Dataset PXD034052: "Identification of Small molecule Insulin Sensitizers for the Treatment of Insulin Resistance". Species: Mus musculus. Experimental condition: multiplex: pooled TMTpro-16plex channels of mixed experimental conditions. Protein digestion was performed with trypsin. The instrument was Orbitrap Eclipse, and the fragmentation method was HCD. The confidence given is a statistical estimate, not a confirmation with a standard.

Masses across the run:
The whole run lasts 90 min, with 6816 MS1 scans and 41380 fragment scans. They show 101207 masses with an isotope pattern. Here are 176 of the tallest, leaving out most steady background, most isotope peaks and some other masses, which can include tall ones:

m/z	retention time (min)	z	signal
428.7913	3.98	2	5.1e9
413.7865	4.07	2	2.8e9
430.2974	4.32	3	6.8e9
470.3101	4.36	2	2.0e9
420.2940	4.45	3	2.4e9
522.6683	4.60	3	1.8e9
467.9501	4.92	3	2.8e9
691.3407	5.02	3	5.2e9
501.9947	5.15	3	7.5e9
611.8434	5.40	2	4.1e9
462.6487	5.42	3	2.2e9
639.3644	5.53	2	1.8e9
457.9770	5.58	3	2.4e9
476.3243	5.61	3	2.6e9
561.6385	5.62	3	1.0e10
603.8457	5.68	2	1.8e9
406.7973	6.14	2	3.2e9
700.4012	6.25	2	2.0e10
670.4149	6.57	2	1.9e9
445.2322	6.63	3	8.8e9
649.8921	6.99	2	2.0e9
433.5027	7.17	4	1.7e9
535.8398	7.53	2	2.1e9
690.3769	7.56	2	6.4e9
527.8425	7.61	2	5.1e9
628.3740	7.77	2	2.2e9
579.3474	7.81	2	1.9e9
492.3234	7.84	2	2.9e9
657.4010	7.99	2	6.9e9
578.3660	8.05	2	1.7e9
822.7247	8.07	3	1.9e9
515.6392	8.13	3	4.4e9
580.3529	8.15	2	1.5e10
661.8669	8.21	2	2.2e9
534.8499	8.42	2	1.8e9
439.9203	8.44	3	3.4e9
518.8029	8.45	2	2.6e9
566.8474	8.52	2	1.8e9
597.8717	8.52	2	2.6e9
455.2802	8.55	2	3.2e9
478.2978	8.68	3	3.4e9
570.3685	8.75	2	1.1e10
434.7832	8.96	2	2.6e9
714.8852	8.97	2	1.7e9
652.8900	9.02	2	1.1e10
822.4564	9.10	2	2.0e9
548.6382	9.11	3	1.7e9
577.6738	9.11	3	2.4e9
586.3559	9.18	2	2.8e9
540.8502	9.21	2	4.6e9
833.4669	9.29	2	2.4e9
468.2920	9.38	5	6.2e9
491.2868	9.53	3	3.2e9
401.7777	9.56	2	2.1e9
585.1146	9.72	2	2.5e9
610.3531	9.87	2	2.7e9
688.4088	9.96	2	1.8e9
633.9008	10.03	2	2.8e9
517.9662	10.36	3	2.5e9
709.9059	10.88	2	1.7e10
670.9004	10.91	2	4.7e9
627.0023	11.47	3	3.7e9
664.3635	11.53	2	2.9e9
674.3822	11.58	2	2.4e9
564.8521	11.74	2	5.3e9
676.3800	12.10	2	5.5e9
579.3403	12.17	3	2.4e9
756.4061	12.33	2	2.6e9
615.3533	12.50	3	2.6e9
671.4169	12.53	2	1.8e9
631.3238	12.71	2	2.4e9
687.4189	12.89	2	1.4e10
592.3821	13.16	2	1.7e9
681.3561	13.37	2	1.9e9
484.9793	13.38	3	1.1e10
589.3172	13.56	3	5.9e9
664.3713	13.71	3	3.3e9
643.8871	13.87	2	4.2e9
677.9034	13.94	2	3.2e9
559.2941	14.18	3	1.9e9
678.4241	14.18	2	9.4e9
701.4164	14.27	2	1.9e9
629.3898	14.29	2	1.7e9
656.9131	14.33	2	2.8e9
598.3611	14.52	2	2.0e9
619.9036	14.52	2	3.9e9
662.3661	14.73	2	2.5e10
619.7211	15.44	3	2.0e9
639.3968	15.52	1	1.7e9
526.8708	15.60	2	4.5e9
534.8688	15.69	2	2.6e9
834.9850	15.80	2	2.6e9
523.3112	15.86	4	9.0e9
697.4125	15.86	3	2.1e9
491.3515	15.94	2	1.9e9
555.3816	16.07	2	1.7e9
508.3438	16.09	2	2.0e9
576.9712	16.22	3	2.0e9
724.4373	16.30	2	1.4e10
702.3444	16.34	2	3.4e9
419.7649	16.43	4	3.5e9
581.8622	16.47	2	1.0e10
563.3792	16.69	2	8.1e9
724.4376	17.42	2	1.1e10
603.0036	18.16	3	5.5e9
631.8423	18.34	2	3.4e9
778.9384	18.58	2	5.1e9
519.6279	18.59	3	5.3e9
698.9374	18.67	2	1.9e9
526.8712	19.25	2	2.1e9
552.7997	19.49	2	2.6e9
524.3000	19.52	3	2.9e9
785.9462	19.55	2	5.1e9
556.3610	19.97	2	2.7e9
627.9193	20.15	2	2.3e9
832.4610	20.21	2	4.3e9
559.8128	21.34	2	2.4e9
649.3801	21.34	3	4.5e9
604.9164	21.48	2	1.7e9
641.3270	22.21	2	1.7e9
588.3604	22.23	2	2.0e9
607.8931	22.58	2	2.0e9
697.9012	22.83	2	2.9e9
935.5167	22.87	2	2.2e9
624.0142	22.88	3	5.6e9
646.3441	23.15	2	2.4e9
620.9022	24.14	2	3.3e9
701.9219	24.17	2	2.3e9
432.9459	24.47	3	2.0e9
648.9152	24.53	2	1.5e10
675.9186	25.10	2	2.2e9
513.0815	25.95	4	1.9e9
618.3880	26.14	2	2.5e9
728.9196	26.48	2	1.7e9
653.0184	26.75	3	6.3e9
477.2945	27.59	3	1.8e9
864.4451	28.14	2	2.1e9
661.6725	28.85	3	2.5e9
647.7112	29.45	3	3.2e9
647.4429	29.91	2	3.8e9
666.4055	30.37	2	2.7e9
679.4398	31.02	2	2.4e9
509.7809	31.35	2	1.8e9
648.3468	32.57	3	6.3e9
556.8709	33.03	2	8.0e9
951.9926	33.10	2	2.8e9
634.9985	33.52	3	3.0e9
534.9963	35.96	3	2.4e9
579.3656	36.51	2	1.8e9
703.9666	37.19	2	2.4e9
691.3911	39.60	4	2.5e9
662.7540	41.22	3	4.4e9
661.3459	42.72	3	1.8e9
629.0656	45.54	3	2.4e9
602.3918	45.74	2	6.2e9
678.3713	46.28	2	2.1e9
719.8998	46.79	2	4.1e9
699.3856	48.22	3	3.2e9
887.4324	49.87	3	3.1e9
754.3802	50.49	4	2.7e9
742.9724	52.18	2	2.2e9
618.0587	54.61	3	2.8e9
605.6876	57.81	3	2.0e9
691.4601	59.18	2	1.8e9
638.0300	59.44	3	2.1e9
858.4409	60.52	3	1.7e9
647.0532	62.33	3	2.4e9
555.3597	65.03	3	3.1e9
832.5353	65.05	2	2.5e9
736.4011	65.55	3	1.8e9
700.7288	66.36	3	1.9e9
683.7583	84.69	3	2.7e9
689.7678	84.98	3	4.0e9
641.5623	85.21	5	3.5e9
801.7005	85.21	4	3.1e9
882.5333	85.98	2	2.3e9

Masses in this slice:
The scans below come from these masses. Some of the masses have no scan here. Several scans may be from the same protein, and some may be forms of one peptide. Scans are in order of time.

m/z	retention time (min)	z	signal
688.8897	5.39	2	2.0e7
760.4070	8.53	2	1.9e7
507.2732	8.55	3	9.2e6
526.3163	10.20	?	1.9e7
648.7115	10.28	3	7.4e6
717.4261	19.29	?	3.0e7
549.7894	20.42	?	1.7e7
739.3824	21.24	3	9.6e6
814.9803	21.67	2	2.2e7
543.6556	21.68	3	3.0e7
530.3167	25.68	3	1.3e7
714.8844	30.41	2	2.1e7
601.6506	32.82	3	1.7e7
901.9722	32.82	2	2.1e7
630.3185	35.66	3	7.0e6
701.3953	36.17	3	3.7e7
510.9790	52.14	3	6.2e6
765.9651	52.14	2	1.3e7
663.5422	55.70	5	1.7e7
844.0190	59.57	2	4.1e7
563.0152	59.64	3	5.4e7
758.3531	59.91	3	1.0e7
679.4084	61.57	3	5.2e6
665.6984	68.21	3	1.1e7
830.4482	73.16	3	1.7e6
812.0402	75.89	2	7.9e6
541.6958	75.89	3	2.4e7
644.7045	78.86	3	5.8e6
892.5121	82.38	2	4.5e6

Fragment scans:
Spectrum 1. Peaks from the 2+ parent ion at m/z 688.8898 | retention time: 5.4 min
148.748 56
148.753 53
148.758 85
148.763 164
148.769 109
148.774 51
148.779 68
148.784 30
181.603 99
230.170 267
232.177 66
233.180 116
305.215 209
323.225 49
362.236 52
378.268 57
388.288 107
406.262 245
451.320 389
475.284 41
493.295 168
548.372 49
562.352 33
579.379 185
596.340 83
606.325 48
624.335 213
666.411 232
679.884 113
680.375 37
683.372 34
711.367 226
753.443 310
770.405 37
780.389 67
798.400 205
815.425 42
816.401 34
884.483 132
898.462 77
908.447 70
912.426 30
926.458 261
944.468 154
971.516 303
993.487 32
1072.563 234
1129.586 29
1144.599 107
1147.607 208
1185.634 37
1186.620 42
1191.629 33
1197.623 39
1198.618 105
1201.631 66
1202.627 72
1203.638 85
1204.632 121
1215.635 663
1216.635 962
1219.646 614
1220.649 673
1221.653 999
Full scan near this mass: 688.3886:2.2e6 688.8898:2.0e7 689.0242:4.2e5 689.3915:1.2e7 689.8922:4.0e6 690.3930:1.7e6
Proposed peptide: [TMTpro]-TSMSSQK[TMTpro]
Conf.: 99%
Source protein: Transforming acidic coiled-coil-containing protein 1 (Tacc1, Q6Y685)
Fragment assignments: y1 at 451.32; y2 at 579.38; y3 at 666.41; y4 at 753.44; y5 at 884.48; y6 at 971.52; b1 at 406.26; b2 at 493.30; b3 at 624.34; b4 at 711.37; b5 at 798.40; b6 at 926.46; y2-NH3 at 562.35; b2-H2O at 475.28; b3-H2O at 606.33; b5-H2O at 780.39; b6-H2O at 908.45; a1 at 378.27; a3 at 596.34; a4 at 683.37; a5 at 770.41; a6 at 898.46; precursor-H2O(2+) at 679.88; precursor-NH3(2+) at 680.38; tag ion at 305.22

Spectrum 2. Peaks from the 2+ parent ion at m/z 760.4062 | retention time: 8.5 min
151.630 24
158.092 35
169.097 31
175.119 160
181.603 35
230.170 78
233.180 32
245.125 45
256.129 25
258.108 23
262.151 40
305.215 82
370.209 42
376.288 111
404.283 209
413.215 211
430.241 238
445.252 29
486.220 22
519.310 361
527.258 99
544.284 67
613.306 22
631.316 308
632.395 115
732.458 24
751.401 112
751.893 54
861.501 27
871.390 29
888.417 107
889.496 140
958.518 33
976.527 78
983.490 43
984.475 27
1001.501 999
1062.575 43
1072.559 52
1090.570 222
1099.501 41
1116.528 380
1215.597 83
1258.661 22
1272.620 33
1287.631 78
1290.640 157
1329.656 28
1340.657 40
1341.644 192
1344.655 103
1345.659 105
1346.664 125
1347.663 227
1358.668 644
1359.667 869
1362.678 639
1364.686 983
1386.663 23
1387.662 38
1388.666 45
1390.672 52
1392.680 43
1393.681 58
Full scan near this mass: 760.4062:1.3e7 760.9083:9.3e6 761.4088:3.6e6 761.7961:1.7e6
Proposed peptide: [TMTpro]-VDLQESNPASR
Conf.: 99%
Source protein: Ras-related protein Rab-5C (Rab5c, P35278)
Fragment assignments: y1 at 175.12; y2 at 262.15; y4 at 430.24; y5 at 544.28; y6 at 631.32; y8 at 888.42; y9 at 1001.50; y10 at 1116.53; b1 at 404.28; b2 at 519.31; b3 at 632.40; b5 at 889.50; b6 at 976.53; b7 at 1090.57; b9 at 1258.66; y1-NH3 at 158.09; y2-NH3 at 245.13; y4-NH3 at 413.22; y5-NH3 at 527.26; y6-H2O at 613.31; y8-NH3 at 871.39; y9-H2O at 983.49; y9-NH3 at 984.48; y10-NH3 at 1099.50; b6-H2O at 958.52; b7-H2O at 1072.56; a1 at 376.29; a5 at 861.50; a7 at 1062.58; precursor-H2O(2+) at 751.40; precursor-NH3(2+) at 751.89; internal PA at 169.10; internal PAS at 256.13; internal QE at 258.11; internal DLQE at 486.22; tag ion at 305.22

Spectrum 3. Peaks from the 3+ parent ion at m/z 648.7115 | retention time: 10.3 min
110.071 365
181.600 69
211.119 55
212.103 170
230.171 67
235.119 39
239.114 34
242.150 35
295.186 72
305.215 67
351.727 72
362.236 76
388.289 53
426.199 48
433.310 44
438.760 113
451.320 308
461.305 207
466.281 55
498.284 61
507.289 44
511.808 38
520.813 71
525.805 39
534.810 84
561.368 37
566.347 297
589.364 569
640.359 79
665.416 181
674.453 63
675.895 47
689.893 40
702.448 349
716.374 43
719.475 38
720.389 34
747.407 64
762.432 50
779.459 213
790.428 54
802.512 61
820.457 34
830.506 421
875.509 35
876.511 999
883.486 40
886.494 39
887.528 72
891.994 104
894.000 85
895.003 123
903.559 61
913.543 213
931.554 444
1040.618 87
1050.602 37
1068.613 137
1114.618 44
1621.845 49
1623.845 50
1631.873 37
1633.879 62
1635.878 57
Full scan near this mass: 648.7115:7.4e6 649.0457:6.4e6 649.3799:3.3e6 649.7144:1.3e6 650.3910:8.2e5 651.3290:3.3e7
Proposed peptide: [TMTpro]-GVQLQTHPNVDK[TMTpro]
Conf.: 99%
Source protein: Coatomer subunit delta (Arcn1, Q5XJY5)
Fragment assignments: y1 at 451.32; y2 at 566.35; y3 at 665.42; y4 at 779.46; y5 at 876.51; y5(2+) at 438.76; y6(2+) at 507.29; y7 at 1114.62; b1 at 362.24; b2 at 461.31; b3 at 589.36; b4 at 702.45; b5 at 830.51; b6 at 931.55; b7 at 1068.61; b7(2+) at 534.81; b9(2+) at 640.36; b10(2+) at 689.89; b11(2+) at 747.41; y4-NH3 at 762.43; y6-H2O(2+) at 498.28; b6-H2O at 913.54; b7-H2O at 1050.60; b7-H2O(2+) at 525.81; a2 at 433.31; a3 at 561.37; a4 at 674.45; a5 at 802.51; a6 at 903.56; a7 at 1040.62; internal TH-CO at 211.12; internal PN at 212.10; internal HP at 235.12; internal TH at 239.11; internal QL at 242.15; internal PNVD at 426.20; imm. H at 110.07; tag ion at 305.22

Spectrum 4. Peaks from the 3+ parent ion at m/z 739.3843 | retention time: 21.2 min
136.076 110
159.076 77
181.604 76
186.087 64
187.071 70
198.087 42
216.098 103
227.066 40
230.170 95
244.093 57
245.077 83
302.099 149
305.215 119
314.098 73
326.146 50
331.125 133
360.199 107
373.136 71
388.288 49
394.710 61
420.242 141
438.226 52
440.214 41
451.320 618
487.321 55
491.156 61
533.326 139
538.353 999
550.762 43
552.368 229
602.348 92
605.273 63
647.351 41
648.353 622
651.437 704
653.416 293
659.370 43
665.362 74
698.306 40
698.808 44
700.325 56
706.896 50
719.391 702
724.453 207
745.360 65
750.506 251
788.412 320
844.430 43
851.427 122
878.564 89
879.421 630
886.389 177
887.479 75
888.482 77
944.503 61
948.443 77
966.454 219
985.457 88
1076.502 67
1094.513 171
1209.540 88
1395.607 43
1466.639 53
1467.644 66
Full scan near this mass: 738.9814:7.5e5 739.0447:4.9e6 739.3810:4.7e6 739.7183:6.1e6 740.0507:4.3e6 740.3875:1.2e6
Proposed peptide: [TMTpro]-DLDAC[Carbamidomethyl]SQDEGAVISK[TMTpro]
Conf.: 99%
Source protein: Transforming acidic coiled-coil-containing protein 1 (Tacc1, Q6Y685)
Fragment assignments: y1 at 451.32; y2 at 538.35; y3 at 651.44; y4 at 750.51; y6 at 878.56; b1 at 420.24; b2 at 533.33; b3 at 648.35; b4 at 719.39; b5 at 879.42; b6 at 966.45; b7 at 1094.51; b8 at 1209.54; b10 at 1395.61; b11 at 1466.64; b6-H2O at 948.44; b7-H2O at 1076.50; a5 at 851.43; internal DA-CO at 159.08; internal DA at 187.07; internal SQ-H2O at 198.09; internal SQ at 216.10; internal DE-H2O at 227.07; internal QD at 244.09; internal DE at 245.08; internal DEG at 302.10; internal SQD at 331.13; internal QDE at 373.14; internal C[Carbamidomethyl]SQD at 491.16; tag ion at 305.22; b11+i at 1467.64

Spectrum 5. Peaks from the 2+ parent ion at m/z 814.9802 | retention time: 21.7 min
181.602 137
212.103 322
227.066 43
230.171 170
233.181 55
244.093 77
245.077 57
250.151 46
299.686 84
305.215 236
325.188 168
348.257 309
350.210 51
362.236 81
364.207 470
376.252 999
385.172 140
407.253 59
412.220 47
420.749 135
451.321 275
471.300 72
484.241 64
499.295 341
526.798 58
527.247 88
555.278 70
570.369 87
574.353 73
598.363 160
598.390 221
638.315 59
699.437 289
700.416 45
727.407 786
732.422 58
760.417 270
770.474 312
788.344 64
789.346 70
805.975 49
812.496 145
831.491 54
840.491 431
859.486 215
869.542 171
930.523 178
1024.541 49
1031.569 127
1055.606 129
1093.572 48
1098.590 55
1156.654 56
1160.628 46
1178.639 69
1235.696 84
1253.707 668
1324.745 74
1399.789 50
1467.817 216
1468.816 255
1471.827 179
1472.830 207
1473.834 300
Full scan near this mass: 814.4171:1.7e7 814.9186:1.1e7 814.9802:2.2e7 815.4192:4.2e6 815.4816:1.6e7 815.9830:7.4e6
Proposed peptide: [TMTpro]-APTGEVATFK[TMTpro]
Conf.: 99%
Source protein: Disco-interacting protein 2 homolog A (Dip2a, Q8BWT5)
Fragment assignments: y1 at 451.32; y2 at 598.39; y3 at 699.44; y4 at 770.47; y5 at 869.54; y7 at 1055.61; y8 at 1156.65; y9 at 1253.71; b1 at 376.25; b3 at 574.35; b5 at 760.42; b6 at 859.49; b7 at 930.52; b8 at 1031.57; b9 at 1178.64; y9-H2O at 1235.70; b9-H2O at 1160.63; a1 at 348.26; a5 at 732.42; a6 at 831.49; precursor-H2O(2+) at 805.98; internal PTGE at 385.17; internal PTGEV at 484.24; internal PTGEVA at 555.28; tag ion at 305.22

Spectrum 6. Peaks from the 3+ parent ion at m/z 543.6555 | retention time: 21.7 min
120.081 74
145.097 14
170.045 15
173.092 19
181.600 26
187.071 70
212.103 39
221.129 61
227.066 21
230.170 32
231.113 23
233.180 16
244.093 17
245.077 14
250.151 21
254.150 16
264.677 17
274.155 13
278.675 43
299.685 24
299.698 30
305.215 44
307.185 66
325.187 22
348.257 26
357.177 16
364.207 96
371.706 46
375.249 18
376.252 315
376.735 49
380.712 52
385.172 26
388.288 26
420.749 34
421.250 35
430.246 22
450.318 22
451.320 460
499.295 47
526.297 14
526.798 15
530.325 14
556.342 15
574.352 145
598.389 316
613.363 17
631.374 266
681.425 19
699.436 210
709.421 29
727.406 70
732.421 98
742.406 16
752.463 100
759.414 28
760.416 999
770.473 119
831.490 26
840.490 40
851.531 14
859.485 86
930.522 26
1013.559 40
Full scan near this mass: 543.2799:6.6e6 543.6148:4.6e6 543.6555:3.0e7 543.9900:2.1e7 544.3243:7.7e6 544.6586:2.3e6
Same neutral mass as scan 5, at another charge and at about the same time. Shared peaks include scan 5's b3, b5, b6, b7, y1, y2, y3 and y4.
Proposed peptide: [TMTpro]-APTGEVATFK[TMTpro]
Conf.: 99%
Source protein: Disco-interacting protein 2 homolog A (Dip2a, Q8BWT5)
Fragment assignments: y1 at 451.32; y2 at 598.39; y2(2+) at 299.70; y3 at 699.44; y4 at 770.47; b1 at 376.25; b3 at 574.35; b4 at 631.37; b5 at 760.42; b6 at 859.49; b7 at 930.52; y3-H2O at 681.43; y4-H2O at 752.46; y4-H2O(2+) at 376.74; y5-H2O at 851.53; b3-H2O at 556.34; b4-H2O at 613.36; b5-H2O at 742.41; b8-H2O at 1013.56; a1 at 348.26; a5 at 732.42; a6 at 831.49; internal AT-CO at 145.10; internal AT at 173.09; internal GE at 187.07; internal GEVA at 357.18; internal PTGE at 385.17; imm. F at 120.08; tag ion at 305.22

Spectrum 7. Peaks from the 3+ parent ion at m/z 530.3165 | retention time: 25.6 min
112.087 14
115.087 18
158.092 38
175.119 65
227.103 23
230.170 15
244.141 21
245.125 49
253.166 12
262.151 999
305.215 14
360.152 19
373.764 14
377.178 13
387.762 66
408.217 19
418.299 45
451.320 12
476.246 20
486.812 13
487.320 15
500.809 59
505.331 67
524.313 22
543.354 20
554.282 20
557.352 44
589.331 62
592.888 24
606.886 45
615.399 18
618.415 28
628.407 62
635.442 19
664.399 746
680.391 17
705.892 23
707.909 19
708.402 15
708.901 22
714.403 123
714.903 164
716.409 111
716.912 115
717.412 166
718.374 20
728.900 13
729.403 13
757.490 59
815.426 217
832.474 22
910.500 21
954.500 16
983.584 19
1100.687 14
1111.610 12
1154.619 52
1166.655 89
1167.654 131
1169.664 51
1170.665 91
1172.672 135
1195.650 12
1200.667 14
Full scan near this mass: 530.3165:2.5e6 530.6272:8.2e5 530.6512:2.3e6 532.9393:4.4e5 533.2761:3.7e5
Proposed peptide: [TMTpro]-LSLRPELVDSR
Conf.: 99%
Source protein: Solute carrier family 25 member 44 (Slc25a44, Q8BGF9)
Fragment assignments: y1 at 175.12; y2 at 262.15; y3 at 377.18; y4 at 476.25; y5 at 589.33; y6 at 718.37; y7 at 815.43; y7(2+) at 408.22; b1 at 418.30; b2 at 505.33; b3 at 618.42; b4(2+) at 387.76; b6(2+) at 500.81; b7(2+) at 557.35; b8(2+) at 606.89; b9(2+) at 664.40; b10(2+) at 707.91; y1-NH3 at 158.09; y2-H2O at 244.14; y2-NH3 at 245.13; y3-NH3 at 360.15; y8-NH3 at 954.50; y10-NH3 at 1154.62; b2-H2O at 487.32; b4-NH3 at 757.49; b6-NH3 at 983.58; precursor-H2O(3+) at 524.31; internal PE at 227.10; internal PELVD at 554.28; imm. R-NH3 at 112.09; tag ion at 305.22

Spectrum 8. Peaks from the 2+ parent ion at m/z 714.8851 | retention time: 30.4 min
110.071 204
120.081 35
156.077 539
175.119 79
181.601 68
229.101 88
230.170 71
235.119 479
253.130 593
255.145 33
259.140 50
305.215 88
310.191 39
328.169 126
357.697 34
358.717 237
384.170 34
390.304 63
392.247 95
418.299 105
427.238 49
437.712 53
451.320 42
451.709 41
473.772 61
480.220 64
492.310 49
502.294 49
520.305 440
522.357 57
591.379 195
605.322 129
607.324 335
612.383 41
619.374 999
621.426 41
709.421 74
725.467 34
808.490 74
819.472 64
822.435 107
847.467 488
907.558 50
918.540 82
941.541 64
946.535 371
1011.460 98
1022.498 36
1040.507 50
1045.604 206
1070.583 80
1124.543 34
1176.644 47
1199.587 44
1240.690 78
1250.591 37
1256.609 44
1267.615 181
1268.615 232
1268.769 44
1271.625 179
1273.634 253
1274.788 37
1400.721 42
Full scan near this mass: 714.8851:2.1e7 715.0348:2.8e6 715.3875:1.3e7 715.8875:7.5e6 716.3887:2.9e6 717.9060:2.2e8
Proposed peptide: [TMTpro]-LGTMDMSITR
Conf.: 90%
Source protein: Anaphase-promoting complex subunit 1 (Anapc1, P53995)
Fragment assignments: y1 at 175.12; y5 at 607.32; y9 at 1011.46; b1 at 418.30; b5 at 822.44; b7 at 1040.51; y2-NH3 at 259.14; b7-H2O at 1022.50; a1 at 390.30; tag ion at 305.22

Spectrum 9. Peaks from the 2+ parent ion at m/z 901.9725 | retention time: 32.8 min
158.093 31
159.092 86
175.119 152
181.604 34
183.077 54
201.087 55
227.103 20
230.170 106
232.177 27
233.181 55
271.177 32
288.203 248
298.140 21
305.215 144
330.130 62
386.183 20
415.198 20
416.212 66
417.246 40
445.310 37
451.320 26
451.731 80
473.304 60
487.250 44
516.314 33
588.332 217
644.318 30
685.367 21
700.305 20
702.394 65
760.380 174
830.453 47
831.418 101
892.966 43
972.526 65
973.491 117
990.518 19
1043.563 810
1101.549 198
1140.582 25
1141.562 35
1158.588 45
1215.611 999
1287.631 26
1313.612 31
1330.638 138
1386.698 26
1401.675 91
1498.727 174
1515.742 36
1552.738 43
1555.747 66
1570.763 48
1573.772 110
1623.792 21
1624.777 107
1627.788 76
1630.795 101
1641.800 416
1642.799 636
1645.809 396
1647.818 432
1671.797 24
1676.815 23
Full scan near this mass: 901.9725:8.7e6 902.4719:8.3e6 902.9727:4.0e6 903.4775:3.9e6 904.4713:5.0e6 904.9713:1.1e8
Proposed peptide: [TMTpro]-PADGDAAAQWVEIR
Conf.: 99%
Source protein: D-aminoacyl-tRNA deacylase 2 (Dtd2, Q8BHA3)
Fragment assignments: y1 at 175.12; y2 at 288.20; y3 at 417.25; y4 at 516.31; y5 at 702.39; y6 at 830.45; y8 at 972.53; y9 at 1043.56; y10 at 1158.59; y11 at 1215.61; y12 at 1330.64; y13 at 1401.68; b2 at 473.30; b3 at 588.33; b5 at 760.38; b6 at 831.42; b8 at 973.49; b9 at 1101.55; b10 at 1287.63; b11 at 1386.70; b12 at 1515.74; y1-NH3 at 158.09; y2-NH3 at 271.18; y5-NH3 at 685.37; y10-H2O at 1140.58; y10-NH3 at 1141.56; y12-NH3 at 1313.61; b12-NH3 at 1498.73; a2 at 445.31; precursor-H2O(2+) at 892.97; internal AQW at 386.18; internal WVE at 415.20; imm. W at 159.09; tag ion at 305.22

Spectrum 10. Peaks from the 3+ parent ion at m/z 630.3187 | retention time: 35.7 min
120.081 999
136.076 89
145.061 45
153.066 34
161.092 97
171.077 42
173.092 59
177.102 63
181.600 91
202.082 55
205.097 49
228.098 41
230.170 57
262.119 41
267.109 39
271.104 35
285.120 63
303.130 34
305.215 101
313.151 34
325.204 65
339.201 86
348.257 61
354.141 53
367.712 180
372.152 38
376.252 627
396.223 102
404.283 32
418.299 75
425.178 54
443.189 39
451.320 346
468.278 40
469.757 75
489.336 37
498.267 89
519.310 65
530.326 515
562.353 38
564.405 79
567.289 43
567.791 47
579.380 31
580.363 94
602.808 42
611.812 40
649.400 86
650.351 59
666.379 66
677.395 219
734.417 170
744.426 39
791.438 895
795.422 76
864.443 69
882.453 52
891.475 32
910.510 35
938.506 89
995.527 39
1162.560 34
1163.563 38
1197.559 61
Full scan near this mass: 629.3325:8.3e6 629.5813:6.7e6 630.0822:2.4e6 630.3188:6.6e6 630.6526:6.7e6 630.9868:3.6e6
Proposed peptide: [TMTpro]-APGFGGFGSSAVSGGSTAA
Conf.: 90%
Source protein: Coatomer subunit delta (Arcn1, Q5XJY5)
Fragment assignments: y2 at 161.09; b1 at 376.25; b3 at 530.33; b4 at 677.40; b5 at 734.42; b6 at 791.44; b7 at 938.51; b8 at 995.53; a1 at 348.26; a4 at 649.40; a7 at 910.51; internal GS at 145.06; internal TA at 173.09; internal GF-CO at 177.10; internal SGG at 202.08; internal GF at 205.10; internal GFG at 262.12; internal GSSA at 303.13; imm. F at 120.08; tag ion at 305.22

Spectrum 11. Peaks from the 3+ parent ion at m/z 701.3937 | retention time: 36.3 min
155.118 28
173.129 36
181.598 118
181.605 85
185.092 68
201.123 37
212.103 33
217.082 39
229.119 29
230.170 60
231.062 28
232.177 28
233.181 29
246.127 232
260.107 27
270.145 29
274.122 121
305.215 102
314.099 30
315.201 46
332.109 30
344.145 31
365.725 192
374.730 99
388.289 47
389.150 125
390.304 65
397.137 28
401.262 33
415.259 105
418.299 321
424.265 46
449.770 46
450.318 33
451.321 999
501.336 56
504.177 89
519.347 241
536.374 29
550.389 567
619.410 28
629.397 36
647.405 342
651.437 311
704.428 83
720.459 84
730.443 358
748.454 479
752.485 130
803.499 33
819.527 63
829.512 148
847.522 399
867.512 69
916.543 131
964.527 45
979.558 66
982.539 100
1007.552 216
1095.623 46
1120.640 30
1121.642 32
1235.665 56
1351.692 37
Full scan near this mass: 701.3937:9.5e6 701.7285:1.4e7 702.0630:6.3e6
Proposed peptide: [TMTpro]-LTQTVC[Carbamidomethyl]LDDTTVK[TMTpro]
Conf.: 99%
Source protein: Ras-related protein Rab-5C (Rab5c, P35278) (or a close relative)
Fragment assignments: y1 at 451.32; y2 at 550.39; y3 at 651.44; y4 at 752.49; y5 at 867.51; y6 at 982.54; y7 at 1095.62; b1 at 418.30; b2 at 519.35; b3 at 647.41; b4 at 748.45; b5 at 847.52; b6 at 1007.55; b7 at 1120.64; b8 at 1235.67; y6-H2O at 964.53; b2-H2O at 501.34; b3-H2O at 629.40; b4-H2O at 730.44; b5-H2O at 829.51; a1 at 390.30; a3 at 619.41; a4 at 720.46; a5 at 819.53; a6 at 979.56; internal TV-CO at 173.13; internal TV at 201.12; internal DT at 217.08; internal LD at 229.12; internal DD at 231.06; internal C[Carbamidomethyl]L-CO at 246.13; internal VC[Carbamidomethyl] at 260.11; internal C[Carbamidomethyl]L at 274.12; internal DDT-H2O at 314.10; internal DDT at 332.11; internal LDD at 344.15; internal C[Carbamidomethyl]LD at 389.15; internal C[Carbamidomethyl]LDD at 504.18; tag ion at 305.22; b7+i at 1121.64

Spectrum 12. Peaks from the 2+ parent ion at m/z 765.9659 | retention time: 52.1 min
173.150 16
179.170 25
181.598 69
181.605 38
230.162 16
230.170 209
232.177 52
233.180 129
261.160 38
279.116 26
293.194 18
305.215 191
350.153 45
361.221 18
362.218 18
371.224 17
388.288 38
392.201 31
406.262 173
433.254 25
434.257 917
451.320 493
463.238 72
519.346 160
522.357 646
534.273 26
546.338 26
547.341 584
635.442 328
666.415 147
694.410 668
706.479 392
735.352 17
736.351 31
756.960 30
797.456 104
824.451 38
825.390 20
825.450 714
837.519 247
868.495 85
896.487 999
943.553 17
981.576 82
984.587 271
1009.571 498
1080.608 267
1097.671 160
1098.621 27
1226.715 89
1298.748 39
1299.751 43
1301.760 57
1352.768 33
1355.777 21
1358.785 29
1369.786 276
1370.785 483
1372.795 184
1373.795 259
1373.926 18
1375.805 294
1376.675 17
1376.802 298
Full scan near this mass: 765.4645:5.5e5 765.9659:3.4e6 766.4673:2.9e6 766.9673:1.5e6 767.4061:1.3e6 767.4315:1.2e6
Proposed peptide: [TMTpro]-EIFMAIAK[TMTpro]
Conf.: 99%
Source protein: Ras-related protein Rab-5C (Rab5c, P35278) (or a close relative)
Fragment assignments: y1 at 451.32; y2 at 522.36; y3 at 635.44; y4 at 706.48; y5 at 837.52; y6 at 984.59; y7 at 1097.67; b1 at 434.26; b2 at 547.34; b3 at 694.41; b4 at 825.45; b5 at 896.49; b6 at 1009.57; b7 at 1080.61; a1 at 406.26; a2 at 519.35; a3 at 666.42; a4 at 797.46; a5 at 868.50; a6 at 981.58; precursor-H2O(2+) at 756.96; internal IF at 261.16; internal FM at 279.12; internal FMA at 350.15; internal IFM at 392.20; internal IFMA at 463.24; tag ion at 305.22

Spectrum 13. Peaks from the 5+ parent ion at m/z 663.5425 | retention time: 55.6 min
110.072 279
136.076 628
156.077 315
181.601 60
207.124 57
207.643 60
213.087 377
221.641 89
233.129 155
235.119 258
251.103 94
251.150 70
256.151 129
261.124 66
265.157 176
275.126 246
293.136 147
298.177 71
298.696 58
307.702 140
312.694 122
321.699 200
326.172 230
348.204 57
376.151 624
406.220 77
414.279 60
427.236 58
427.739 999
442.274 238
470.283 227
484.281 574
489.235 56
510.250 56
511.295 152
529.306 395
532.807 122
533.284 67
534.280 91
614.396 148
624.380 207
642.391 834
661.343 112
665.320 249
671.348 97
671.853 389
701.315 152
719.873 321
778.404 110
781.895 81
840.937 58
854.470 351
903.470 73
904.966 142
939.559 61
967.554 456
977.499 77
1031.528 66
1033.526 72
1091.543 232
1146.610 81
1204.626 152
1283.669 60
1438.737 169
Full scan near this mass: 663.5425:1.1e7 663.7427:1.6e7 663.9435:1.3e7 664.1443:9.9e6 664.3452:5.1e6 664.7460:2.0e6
Proposed peptide: [TMTpro]-HSLPDLPYDYGALEPHINAQIMQLHH
Conf.: 99%
Source protein: Superoxide dismutase [Mn], mitochondrial (Sod2, P09671)
Fragment assignments: y1 at 156.08; y2 at 293.14; y3 at 406.22; y3(3+) at 136.08; y4 at 534.28; y5 at 665.32; y6 at 778.40; y8 at 977.50; y9 at 1091.54; y10 at 1204.63; y11(2+) at 671.35; y12 at 1438.74; y12(2+) at 719.87; y14(2+) at 840.94; y16(2+) at 904.97; b1 at 442.27; b1(2+) at 221.64; b2 at 529.31; b2(2+) at 265.16; b3 at 642.39; b3(2+) at 321.70; b5 at 854.47; b5(2+) at 427.74; b6 at 967.55; b6(2+) at 484.28; b7(2+) at 532.81; b9(2+) at 671.85; b11(2+) at 781.90; y2-H2O at 275.13; b2-H2O at 511.30; b2-H2O(2+) at 256.15; b3-H2O at 624.38; b3-H2O(2+) at 312.69; a1 at 414.28; a3 at 614.40; a6 at 939.56; internal PH-CO at 207.12; internal PD at 213.09; internal PY-CO at 233.13; internal PH at 235.12; internal HI at 251.15; internal PY at 261.12; internal SLP at 298.18; internal LPD at 326.17; internal PHI at 348.20; internal PYD at 376.15; internal DLPY at 489.24; internal MQLH at 510.25; internal PHINA at 533.28; internal PHINAQ at 661.34; internal PDLPYD at 701.32; imm. H at 110.07

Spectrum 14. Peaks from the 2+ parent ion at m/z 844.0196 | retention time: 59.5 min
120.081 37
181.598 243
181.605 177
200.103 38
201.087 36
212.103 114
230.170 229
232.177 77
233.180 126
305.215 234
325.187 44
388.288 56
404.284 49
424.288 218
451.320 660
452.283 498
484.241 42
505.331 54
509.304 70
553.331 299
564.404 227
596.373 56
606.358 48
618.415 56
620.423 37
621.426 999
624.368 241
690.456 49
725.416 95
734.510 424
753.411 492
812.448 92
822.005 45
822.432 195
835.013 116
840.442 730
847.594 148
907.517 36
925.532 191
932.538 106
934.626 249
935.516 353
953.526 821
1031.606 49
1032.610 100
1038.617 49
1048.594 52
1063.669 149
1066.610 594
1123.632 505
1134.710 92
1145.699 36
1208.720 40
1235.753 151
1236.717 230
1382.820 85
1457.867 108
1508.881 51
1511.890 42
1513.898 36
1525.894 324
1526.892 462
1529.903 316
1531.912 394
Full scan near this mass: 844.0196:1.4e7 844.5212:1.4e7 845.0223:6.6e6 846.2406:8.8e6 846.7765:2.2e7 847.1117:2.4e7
Proposed peptide: [TMTpro]-FTAESLIGLK[TMTpro]
Conf.: 99%
Source protein: Coatomer subunit delta (Arcn1, Q5XJY5)
Fragment assignments: y1 at 451.32; y2 at 564.40; y3 at 621.43; y4 at 734.51; y5 at 847.59; y6 at 934.63; y7 at 1063.67; y8 at 1134.71; y9 at 1235.75; b1 at 452.28; b2 at 553.33; b3 at 624.37; b4 at 753.41; b5 at 840.44; b6 at 953.53; b7 at 1066.61; b8 at 1123.63; b9 at 1236.72; b3-H2O at 606.36; b5-H2O at 822.43; b6-H2O at 935.52; b7-H2O at 1048.59; a1 at 424.29; a3 at 596.37; a4 at 725.42; a5 at 812.45; a6 at 925.53; a7 at 1038.62; a9 at 1208.72; precursor-H2O(2+) at 835.01; internal AE at 201.09; imm. F at 120.08; tag ion at 305.22

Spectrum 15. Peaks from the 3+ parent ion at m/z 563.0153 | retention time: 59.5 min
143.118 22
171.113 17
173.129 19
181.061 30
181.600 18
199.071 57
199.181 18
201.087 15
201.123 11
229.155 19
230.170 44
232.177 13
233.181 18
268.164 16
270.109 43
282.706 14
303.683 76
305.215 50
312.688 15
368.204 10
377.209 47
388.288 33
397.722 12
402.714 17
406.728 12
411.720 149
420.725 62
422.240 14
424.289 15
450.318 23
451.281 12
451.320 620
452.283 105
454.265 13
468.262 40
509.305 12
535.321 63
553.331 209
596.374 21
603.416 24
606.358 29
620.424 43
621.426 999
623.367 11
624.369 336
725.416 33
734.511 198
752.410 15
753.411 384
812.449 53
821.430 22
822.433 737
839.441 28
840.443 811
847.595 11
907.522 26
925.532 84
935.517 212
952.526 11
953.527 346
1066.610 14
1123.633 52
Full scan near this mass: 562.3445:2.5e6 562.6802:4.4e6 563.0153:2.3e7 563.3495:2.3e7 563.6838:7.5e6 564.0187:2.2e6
Same neutral mass as scan 14, in a different charge state and at about the same time. Recurring here: scan 14's b5, b6, b7, b8, y1, y3, y4 and y5.
Proposed peptide: [TMTpro]-FTAESLIGLK[TMTpro]
Conf.: 99%
Source protein: Coatomer subunit delta (Arcn1, Q5XJY5)
Fragment assignments: y1 at 451.32; y2(2+) at 282.71; y3 at 621.43; y4 at 734.51; y5 at 847.60; b1 at 452.28; b2 at 553.33; b3 at 624.37; b4 at 753.41; b5 at 840.44; b6 at 953.53; b7 at 1066.61; b8 at 1123.63; y3-H2O at 603.42; b2-H2O at 535.32; b3-H2O at 606.36; b5-H2O at 822.43; b6-H2O at 935.52; a1 at 424.29; a3 at 596.37; a4 at 725.42; a5 at 812.45; a6 at 925.53; internal IG-CO at 143.12; internal IG at 171.11; internal SL-CO at 173.13; internal AE at 201.09; internal SL at 201.12; tag ion at 305.22

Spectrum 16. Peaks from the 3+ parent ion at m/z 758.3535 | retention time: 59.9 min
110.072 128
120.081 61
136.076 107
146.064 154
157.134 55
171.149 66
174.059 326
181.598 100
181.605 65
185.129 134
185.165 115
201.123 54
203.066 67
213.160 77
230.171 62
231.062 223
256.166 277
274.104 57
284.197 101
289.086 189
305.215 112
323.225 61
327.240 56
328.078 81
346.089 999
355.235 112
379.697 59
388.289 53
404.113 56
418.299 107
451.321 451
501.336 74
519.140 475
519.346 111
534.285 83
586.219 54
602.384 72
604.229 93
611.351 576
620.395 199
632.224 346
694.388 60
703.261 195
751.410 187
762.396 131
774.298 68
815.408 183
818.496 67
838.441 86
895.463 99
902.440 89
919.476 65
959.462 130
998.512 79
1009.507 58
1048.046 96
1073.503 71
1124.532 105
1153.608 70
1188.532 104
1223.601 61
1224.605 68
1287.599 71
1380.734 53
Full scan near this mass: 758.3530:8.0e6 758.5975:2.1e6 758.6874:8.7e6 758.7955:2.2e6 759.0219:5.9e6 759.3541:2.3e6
Proposed peptide: [Acetyl]-MDDDIAALVVDNGSGM[Oxidation]C[Carbamidomethyl]K[TMTpro]
Conf.: 99%
Source protein: Actin, cytoplasmic 1 (Actb, P60710)
Fragment assignments: y1 at 451.32; y2 at 611.35; y3(2+) at 379.70; y4 at 815.41; y5 at 902.44; y6 at 959.46; y7 at 1073.50; y8 at 1188.53; y9 at 1287.60; b1 at 174.06; b2 at 289.09; b3 at 404.11; b4 at 519.14; b5 at 632.22; b6 at 703.26; b7 at 774.30; y3-CH4SO at 694.39; y4-CH4SO at 751.41; y5-CH4SO at 838.44; y6-CH4SO at 895.46; y7-CH4SO at 1009.51; y8-CH4SO at 1124.53; y9-CH4SO at 1223.60; a1 at 146.06; a5 at 604.23; internal IA-CO at 157.13; internal IA at 185.13; internal LV-CO at 185.17; internal DD-CO at 203.07; internal LV at 213.16; internal DD at 231.06; internal IAA at 256.17; internal ALV at 284.20; internal DDD at 346.09; internal AALV at 355.24; tag ion at 305.22; y9-CH4SO+i at 1224.61

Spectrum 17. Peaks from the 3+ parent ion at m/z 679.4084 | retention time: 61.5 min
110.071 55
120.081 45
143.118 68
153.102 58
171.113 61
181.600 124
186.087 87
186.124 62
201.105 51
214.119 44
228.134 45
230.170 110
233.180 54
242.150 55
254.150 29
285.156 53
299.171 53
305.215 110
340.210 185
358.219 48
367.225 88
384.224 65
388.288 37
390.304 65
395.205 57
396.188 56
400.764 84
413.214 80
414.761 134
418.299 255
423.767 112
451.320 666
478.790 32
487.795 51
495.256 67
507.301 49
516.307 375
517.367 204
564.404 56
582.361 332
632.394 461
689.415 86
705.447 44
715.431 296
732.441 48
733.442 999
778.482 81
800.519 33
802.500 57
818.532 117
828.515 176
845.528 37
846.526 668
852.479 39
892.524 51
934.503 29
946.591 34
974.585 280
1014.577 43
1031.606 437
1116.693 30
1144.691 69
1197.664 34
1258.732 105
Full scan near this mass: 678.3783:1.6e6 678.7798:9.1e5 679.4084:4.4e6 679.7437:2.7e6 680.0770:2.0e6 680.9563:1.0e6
Proposed peptide: [TMTpro]-IVDTIQGLNVPMK[TMTpro]
Conf.: 99%
Source protein: Nuclear pore complex protein Nup214 (Nup214, Q80U93)
Fragment assignments: y1 at 451.32; y2 at 582.36; y3(2+) at 340.21; y4 at 778.48; y5 at 892.52; b1 at 418.30; b2 at 517.37; b3 at 632.39; b4 at 733.44; b5 at 846.53; b6 at 974.59; b7 at 1031.61; b8 at 1144.69; b9 at 1258.73; b4-H2O at 715.43; b5-H2O at 828.52; b7-NH3 at 1014.58; a1 at 390.30; a4 at 705.45; a5 at 818.53; a6 at 946.59; a8 at 1116.69; internal GL-CO at 143.12; internal GL at 171.11; internal QG at 186.09; internal NV-CO at 186.12; internal NV at 214.12; internal LN at 228.13; internal IQ at 242.15; internal GLN at 285.16; internal IQG at 299.17; internal GLNV at 384.22; internal QGLN at 413.21; tag ion at 305.22

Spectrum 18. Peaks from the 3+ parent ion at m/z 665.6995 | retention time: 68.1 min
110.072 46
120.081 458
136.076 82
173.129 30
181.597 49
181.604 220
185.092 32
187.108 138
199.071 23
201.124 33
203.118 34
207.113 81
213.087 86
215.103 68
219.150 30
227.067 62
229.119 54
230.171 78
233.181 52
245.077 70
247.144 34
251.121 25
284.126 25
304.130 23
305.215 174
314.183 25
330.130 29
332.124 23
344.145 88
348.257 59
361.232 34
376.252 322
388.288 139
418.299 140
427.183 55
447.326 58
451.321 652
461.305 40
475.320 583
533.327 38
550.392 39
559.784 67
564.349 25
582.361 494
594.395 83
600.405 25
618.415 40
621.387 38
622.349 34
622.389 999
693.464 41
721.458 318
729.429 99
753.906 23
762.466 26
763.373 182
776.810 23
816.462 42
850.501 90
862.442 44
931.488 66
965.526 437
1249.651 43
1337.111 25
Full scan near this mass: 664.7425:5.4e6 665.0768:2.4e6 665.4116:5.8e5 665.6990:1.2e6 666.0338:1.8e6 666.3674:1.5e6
Proposed peptide: [TMTpro]-AVFVEDVDSFMK[TMTpro]
Conf.: 99%
Source protein: Prefoldin subunit 3 (Vbp1, P61759)
Fragment assignments: y1 at 451.32; y2 at 582.36; y3 at 729.43; y4 at 816.46; y5 at 931.49; b1 at 376.25; b2 at 475.32; b3 at 622.39; b4 at 721.46; b5 at 850.50; b6 at 965.53; y2-H2O at 564.35; a1 at 348.26; a2 at 447.33; a3 at 594.40; a4 at 693.46; internal DV-CO at 187.11; internal VE-CO at 201.12; internal DV at 215.10; internal VF-CO at 219.15; internal ED-H2O at 227.07; internal VE at 229.12; internal ED at 245.08; internal VF at 247.14; internal DVD at 330.13; internal VED at 344.15; imm. F at 120.08; tag ion at 305.22

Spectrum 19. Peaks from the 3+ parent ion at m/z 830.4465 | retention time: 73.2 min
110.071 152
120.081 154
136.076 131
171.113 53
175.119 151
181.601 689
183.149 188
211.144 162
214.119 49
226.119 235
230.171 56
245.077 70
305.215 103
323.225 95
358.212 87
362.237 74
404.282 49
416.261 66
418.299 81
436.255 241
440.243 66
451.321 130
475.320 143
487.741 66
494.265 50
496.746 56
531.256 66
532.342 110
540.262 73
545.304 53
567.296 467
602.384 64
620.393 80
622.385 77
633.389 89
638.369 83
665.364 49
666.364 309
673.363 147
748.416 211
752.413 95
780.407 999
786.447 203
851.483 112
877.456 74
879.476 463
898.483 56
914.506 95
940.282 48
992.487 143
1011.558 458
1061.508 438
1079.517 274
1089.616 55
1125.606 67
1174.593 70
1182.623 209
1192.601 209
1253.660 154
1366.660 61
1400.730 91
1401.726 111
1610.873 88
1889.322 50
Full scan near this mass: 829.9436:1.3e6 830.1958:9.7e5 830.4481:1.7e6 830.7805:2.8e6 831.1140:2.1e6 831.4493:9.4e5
Proposed peptide: [TMTpro]-MMVNVPLFAGNPQLQEQLR
Conf.: 99%
Source protein: Ubiquilin-4 (Ubqln4, Q99NB8)
Fragment assignments: y1 at 175.12; y3 at 416.26; y4 at 545.30; y5 at 673.36; y6 at 786.45; y7 at 914.51; y8 at 1011.56; y9 at 1125.61; y10 at 1182.62; y11 at 1253.66; y12 at 1400.73; y14 at 1610.87; b1 at 436.26; b2 at 567.30; b3 at 666.36; b4 at 780.41; b5 at 879.48; b7 at 1089.62; a3 at 638.37; a4 at 752.41; a5 at 851.48; internal PL-CO at 183.15; internal PL at 211.14; internal VN at 214.12; internal PQ at 226.12; internal PLF at 358.21; imm. F at 120.08; tag ion at 305.22; y12+i at 1401.73

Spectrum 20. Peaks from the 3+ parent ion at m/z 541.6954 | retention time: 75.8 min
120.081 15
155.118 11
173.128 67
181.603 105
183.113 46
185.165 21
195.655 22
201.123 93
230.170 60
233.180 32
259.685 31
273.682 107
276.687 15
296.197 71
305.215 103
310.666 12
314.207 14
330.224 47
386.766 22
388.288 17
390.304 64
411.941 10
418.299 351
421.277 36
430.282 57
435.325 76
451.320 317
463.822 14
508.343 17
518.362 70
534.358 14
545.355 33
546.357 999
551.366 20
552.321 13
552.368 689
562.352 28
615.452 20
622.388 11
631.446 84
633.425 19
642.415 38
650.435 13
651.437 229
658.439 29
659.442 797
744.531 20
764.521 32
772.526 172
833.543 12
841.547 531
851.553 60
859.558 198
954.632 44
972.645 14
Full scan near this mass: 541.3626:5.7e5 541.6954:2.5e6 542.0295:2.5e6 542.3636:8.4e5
Proposed peptide: [TMTpro]-LQLLSLVTK[TMTpro]
Conf.: 99%
Source protein: Gasdermin-E (Gsdme, Q9Z2D3)
Fragment assignments: y1 at 451.32; y2 at 552.37; y2(2+) at 276.69; y3 at 651.44; y4 at 764.52; y5 at 851.55; b1 at 418.30; b2 at 546.36; b3 at 659.44; b4 at 772.53; b5 at 859.56; b6 at 972.65; y2-H2O at 534.36; y3-H2O at 633.43; y5-H2O at 833.54; b3-NH3 at 642.42; b5-H2O at 841.55; b6-H2O at 954.63; a1 at 390.30; a2 at 518.36; a3 at 631.45; a4 at 744.53; internal LS-CO at 173.13; internal LS-H2O at 183.11; internal LS at 201.12; internal LLS-H2O at 296.20; internal LLS at 314.21; tag ion at 305.22

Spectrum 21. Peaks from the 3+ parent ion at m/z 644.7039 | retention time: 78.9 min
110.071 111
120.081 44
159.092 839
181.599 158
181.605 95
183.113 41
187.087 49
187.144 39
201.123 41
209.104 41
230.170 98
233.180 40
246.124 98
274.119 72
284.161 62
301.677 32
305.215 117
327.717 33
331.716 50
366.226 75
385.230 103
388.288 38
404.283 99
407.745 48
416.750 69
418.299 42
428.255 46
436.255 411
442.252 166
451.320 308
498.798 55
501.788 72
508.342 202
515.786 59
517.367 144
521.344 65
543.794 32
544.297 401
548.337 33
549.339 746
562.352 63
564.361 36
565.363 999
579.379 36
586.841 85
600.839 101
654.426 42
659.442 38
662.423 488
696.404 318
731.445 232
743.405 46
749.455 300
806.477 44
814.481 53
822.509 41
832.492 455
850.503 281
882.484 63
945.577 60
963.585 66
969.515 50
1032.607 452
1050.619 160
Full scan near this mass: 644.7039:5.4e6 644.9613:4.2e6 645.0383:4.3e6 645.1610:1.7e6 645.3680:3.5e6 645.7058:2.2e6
Proposed peptide: [TMTpro]-MILSTISWMGGK[TMTpro]
Conf.: 99%
Source protein: Cell cycle control protein 50A (Tmem30a, Q8VEK0)
Fragment assignments: y1 at 451.32; y2 at 508.34; y3 at 565.36; y4 at 696.40; y5 at 882.48; y6 at 969.52; b1 at 436.26; b2 at 549.34; b3 at 662.42; b4 at 749.46; b5 at 850.50; b6 at 963.59; b7 at 1050.62; y3-NH3 at 548.34; b4-H2O at 731.45; b5-H2O at 832.49; b6-H2O at 945.58; b7-H2O at 1032.61; a2 at 521.34; a5 at 822.51; internal LS-H2O at 183.11; internal LS at 201.12; internal SW-CO at 246.12; internal SW at 274.12; imm. W at 159.09; tag ion at 305.22

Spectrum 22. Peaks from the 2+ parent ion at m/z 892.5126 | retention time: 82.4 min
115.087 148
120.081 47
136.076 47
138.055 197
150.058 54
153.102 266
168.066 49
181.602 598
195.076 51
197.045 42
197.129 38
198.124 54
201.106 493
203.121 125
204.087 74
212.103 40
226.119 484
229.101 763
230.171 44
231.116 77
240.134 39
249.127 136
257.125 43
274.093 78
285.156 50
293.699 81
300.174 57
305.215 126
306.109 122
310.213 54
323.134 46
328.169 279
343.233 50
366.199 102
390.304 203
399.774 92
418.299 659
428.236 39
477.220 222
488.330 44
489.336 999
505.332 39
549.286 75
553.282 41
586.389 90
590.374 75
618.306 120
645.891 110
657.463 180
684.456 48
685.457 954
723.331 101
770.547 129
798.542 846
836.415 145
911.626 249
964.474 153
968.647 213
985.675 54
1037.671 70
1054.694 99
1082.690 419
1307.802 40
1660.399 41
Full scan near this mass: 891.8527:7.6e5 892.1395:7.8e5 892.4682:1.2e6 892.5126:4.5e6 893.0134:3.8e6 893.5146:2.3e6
Proposed peptide: [TMTpro]-LAPVLLGNPQPMVM
Conf.: 99%
Source protein: Anaphase-promoting complex subunit 1 (Anapc1, P53995)
Fragment assignments: y1 at 150.06; y2 at 249.13; y4 at 477.22; b1 at 418.30; b2 at 489.34; b3 at 586.39; b4 at 685.46; b5 at 798.54; b6 at 911.63; b7 at 968.65; b8 at 1082.69; b10 at 1307.80; y2-H2O at 231.12; a1 at 390.30; a4 at 657.46; a5 at 770.55; a8 at 1054.69; internal PV at 197.13; internal PQ-CO at 198.12; internal PM-CO at 201.11; internal NP at 212.10; internal PQ at 226.12; internal PM at 229.10; internal LGN at 285.16; internal PVL at 310.21; internal PMV at 328.17; internal PQPMV at 553.28; tag ion at 305.22

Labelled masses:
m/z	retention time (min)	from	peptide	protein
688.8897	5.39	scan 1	[TMTpro]-TSMSSQK[TMTpro]	Tacc1
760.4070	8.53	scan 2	[TMTpro]-VDLQESNPASR	Rab5c
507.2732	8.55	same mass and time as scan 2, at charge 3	[TMTpro]-VDLQESNPASR	Rab5c
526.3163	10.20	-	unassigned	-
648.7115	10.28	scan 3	[TMTpro]-GVQLQTHPNVDK[TMTpro]	Arcn1
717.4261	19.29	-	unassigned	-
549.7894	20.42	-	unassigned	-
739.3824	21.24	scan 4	[TMTpro]-DLDAC[Carbamidomethyl]SQDEGAVISK[TMTpro]	Tacc1
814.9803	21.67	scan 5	[TMTpro]-APTGEVATFK[TMTpro]	Dip2a
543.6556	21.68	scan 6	[TMTpro]-APTGEVATFK[TMTpro]	Dip2a
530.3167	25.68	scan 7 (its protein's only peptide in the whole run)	[TMTpro]-LSLRPELVDSR	Slc25a44 (rests on one peptide)
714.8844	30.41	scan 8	[TMTpro]-LGTMDMSITR	Anapc1
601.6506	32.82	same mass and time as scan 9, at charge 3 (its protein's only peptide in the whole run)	[TMTpro]-PADGDAAAQWVEIR	Dtd2 (rests on one peptide)
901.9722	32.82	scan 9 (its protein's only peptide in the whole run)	[TMTpro]-PADGDAAAQWVEIR	Dtd2 (rests on one peptide)
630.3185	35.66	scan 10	[TMTpro]-APGFGGFGSSAVSGGSTAA	Arcn1
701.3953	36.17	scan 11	[TMTpro]-LTQTVC[Carbamidomethyl]LDDTTVK[TMTpro]	Rab5c (or a close relative)
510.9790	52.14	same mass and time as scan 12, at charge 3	[TMTpro]-EIFMAIAK[TMTpro]	Rab5c (or a close relative)
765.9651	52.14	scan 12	[TMTpro]-EIFMAIAK[TMTpro]	Rab5c (or a close relative)
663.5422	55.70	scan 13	[TMTpro]-HSLPDLPYDYGALEPHINAQIMQLHH	Sod2
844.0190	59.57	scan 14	[TMTpro]-FTAESLIGLK[TMTpro]	Arcn1
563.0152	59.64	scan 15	[TMTpro]-FTAESLIGLK[TMTpro]	Arcn1
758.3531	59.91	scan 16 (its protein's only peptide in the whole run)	[Acetyl]-MDDDIAALVVDNGSGM[Oxidation]C[Carbamidomethyl]K[TMTpro]	Actb (rests on one peptide)
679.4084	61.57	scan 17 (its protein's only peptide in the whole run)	[TMTpro]-IVDTIQGLNVPMK[TMTpro]	Nup214 (rests on one peptide)
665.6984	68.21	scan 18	[TMTpro]-AVFVEDVDSFMK[TMTpro]	Vbp1
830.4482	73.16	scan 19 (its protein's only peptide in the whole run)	[TMTpro]-MMVNVPLFAGNPQLQEQLR	Ubqln4 (rests on one peptide)
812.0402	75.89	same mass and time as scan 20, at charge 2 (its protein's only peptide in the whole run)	[TMTpro]-LQLLSLVTK[TMTpro]	Gsdme (rests on one peptide)
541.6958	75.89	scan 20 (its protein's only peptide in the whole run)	[TMTpro]-LQLLSLVTK[TMTpro]	Gsdme (rests on one peptide)
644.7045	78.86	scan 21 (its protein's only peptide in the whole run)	[TMTpro]-MILSTISWMGGK[TMTpro]	Tmem30a (rests on one peptide)
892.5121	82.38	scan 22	[TMTpro]-LAPVLLGNPQPMVM	Anapc1

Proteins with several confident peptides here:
- Scans 1 and 4: 2 peptides of Transforming acidic coiled-coil-containing protein 1 (Tacc1, Q6Y685). These scans cover residues 475-489 and 628-634 of its 774 residues.
- Scans 2, 11 and 12: 3 peptides of Ras-related protein Rab-5C (Rab5c, P35278). These scans cover residues 59-71, 173-180 and 200-210 of its 216 residues. 2 of the peptides could also come from a close relative.
- Scans 3, 10, 14 and 15: 3 peptides of Coatomer subunit delta (Arcn1, Q5XJY5). These scans cover residues 180-198, 324-335 and 338-347 of its 511 residues.
- Scans 8 and 22: 2 peptides of Anaphase-promoting complex subunit 1 (Anapc1, P53995). These scans cover residues 1217-1226 and 1931-1944 of its 1944 residues.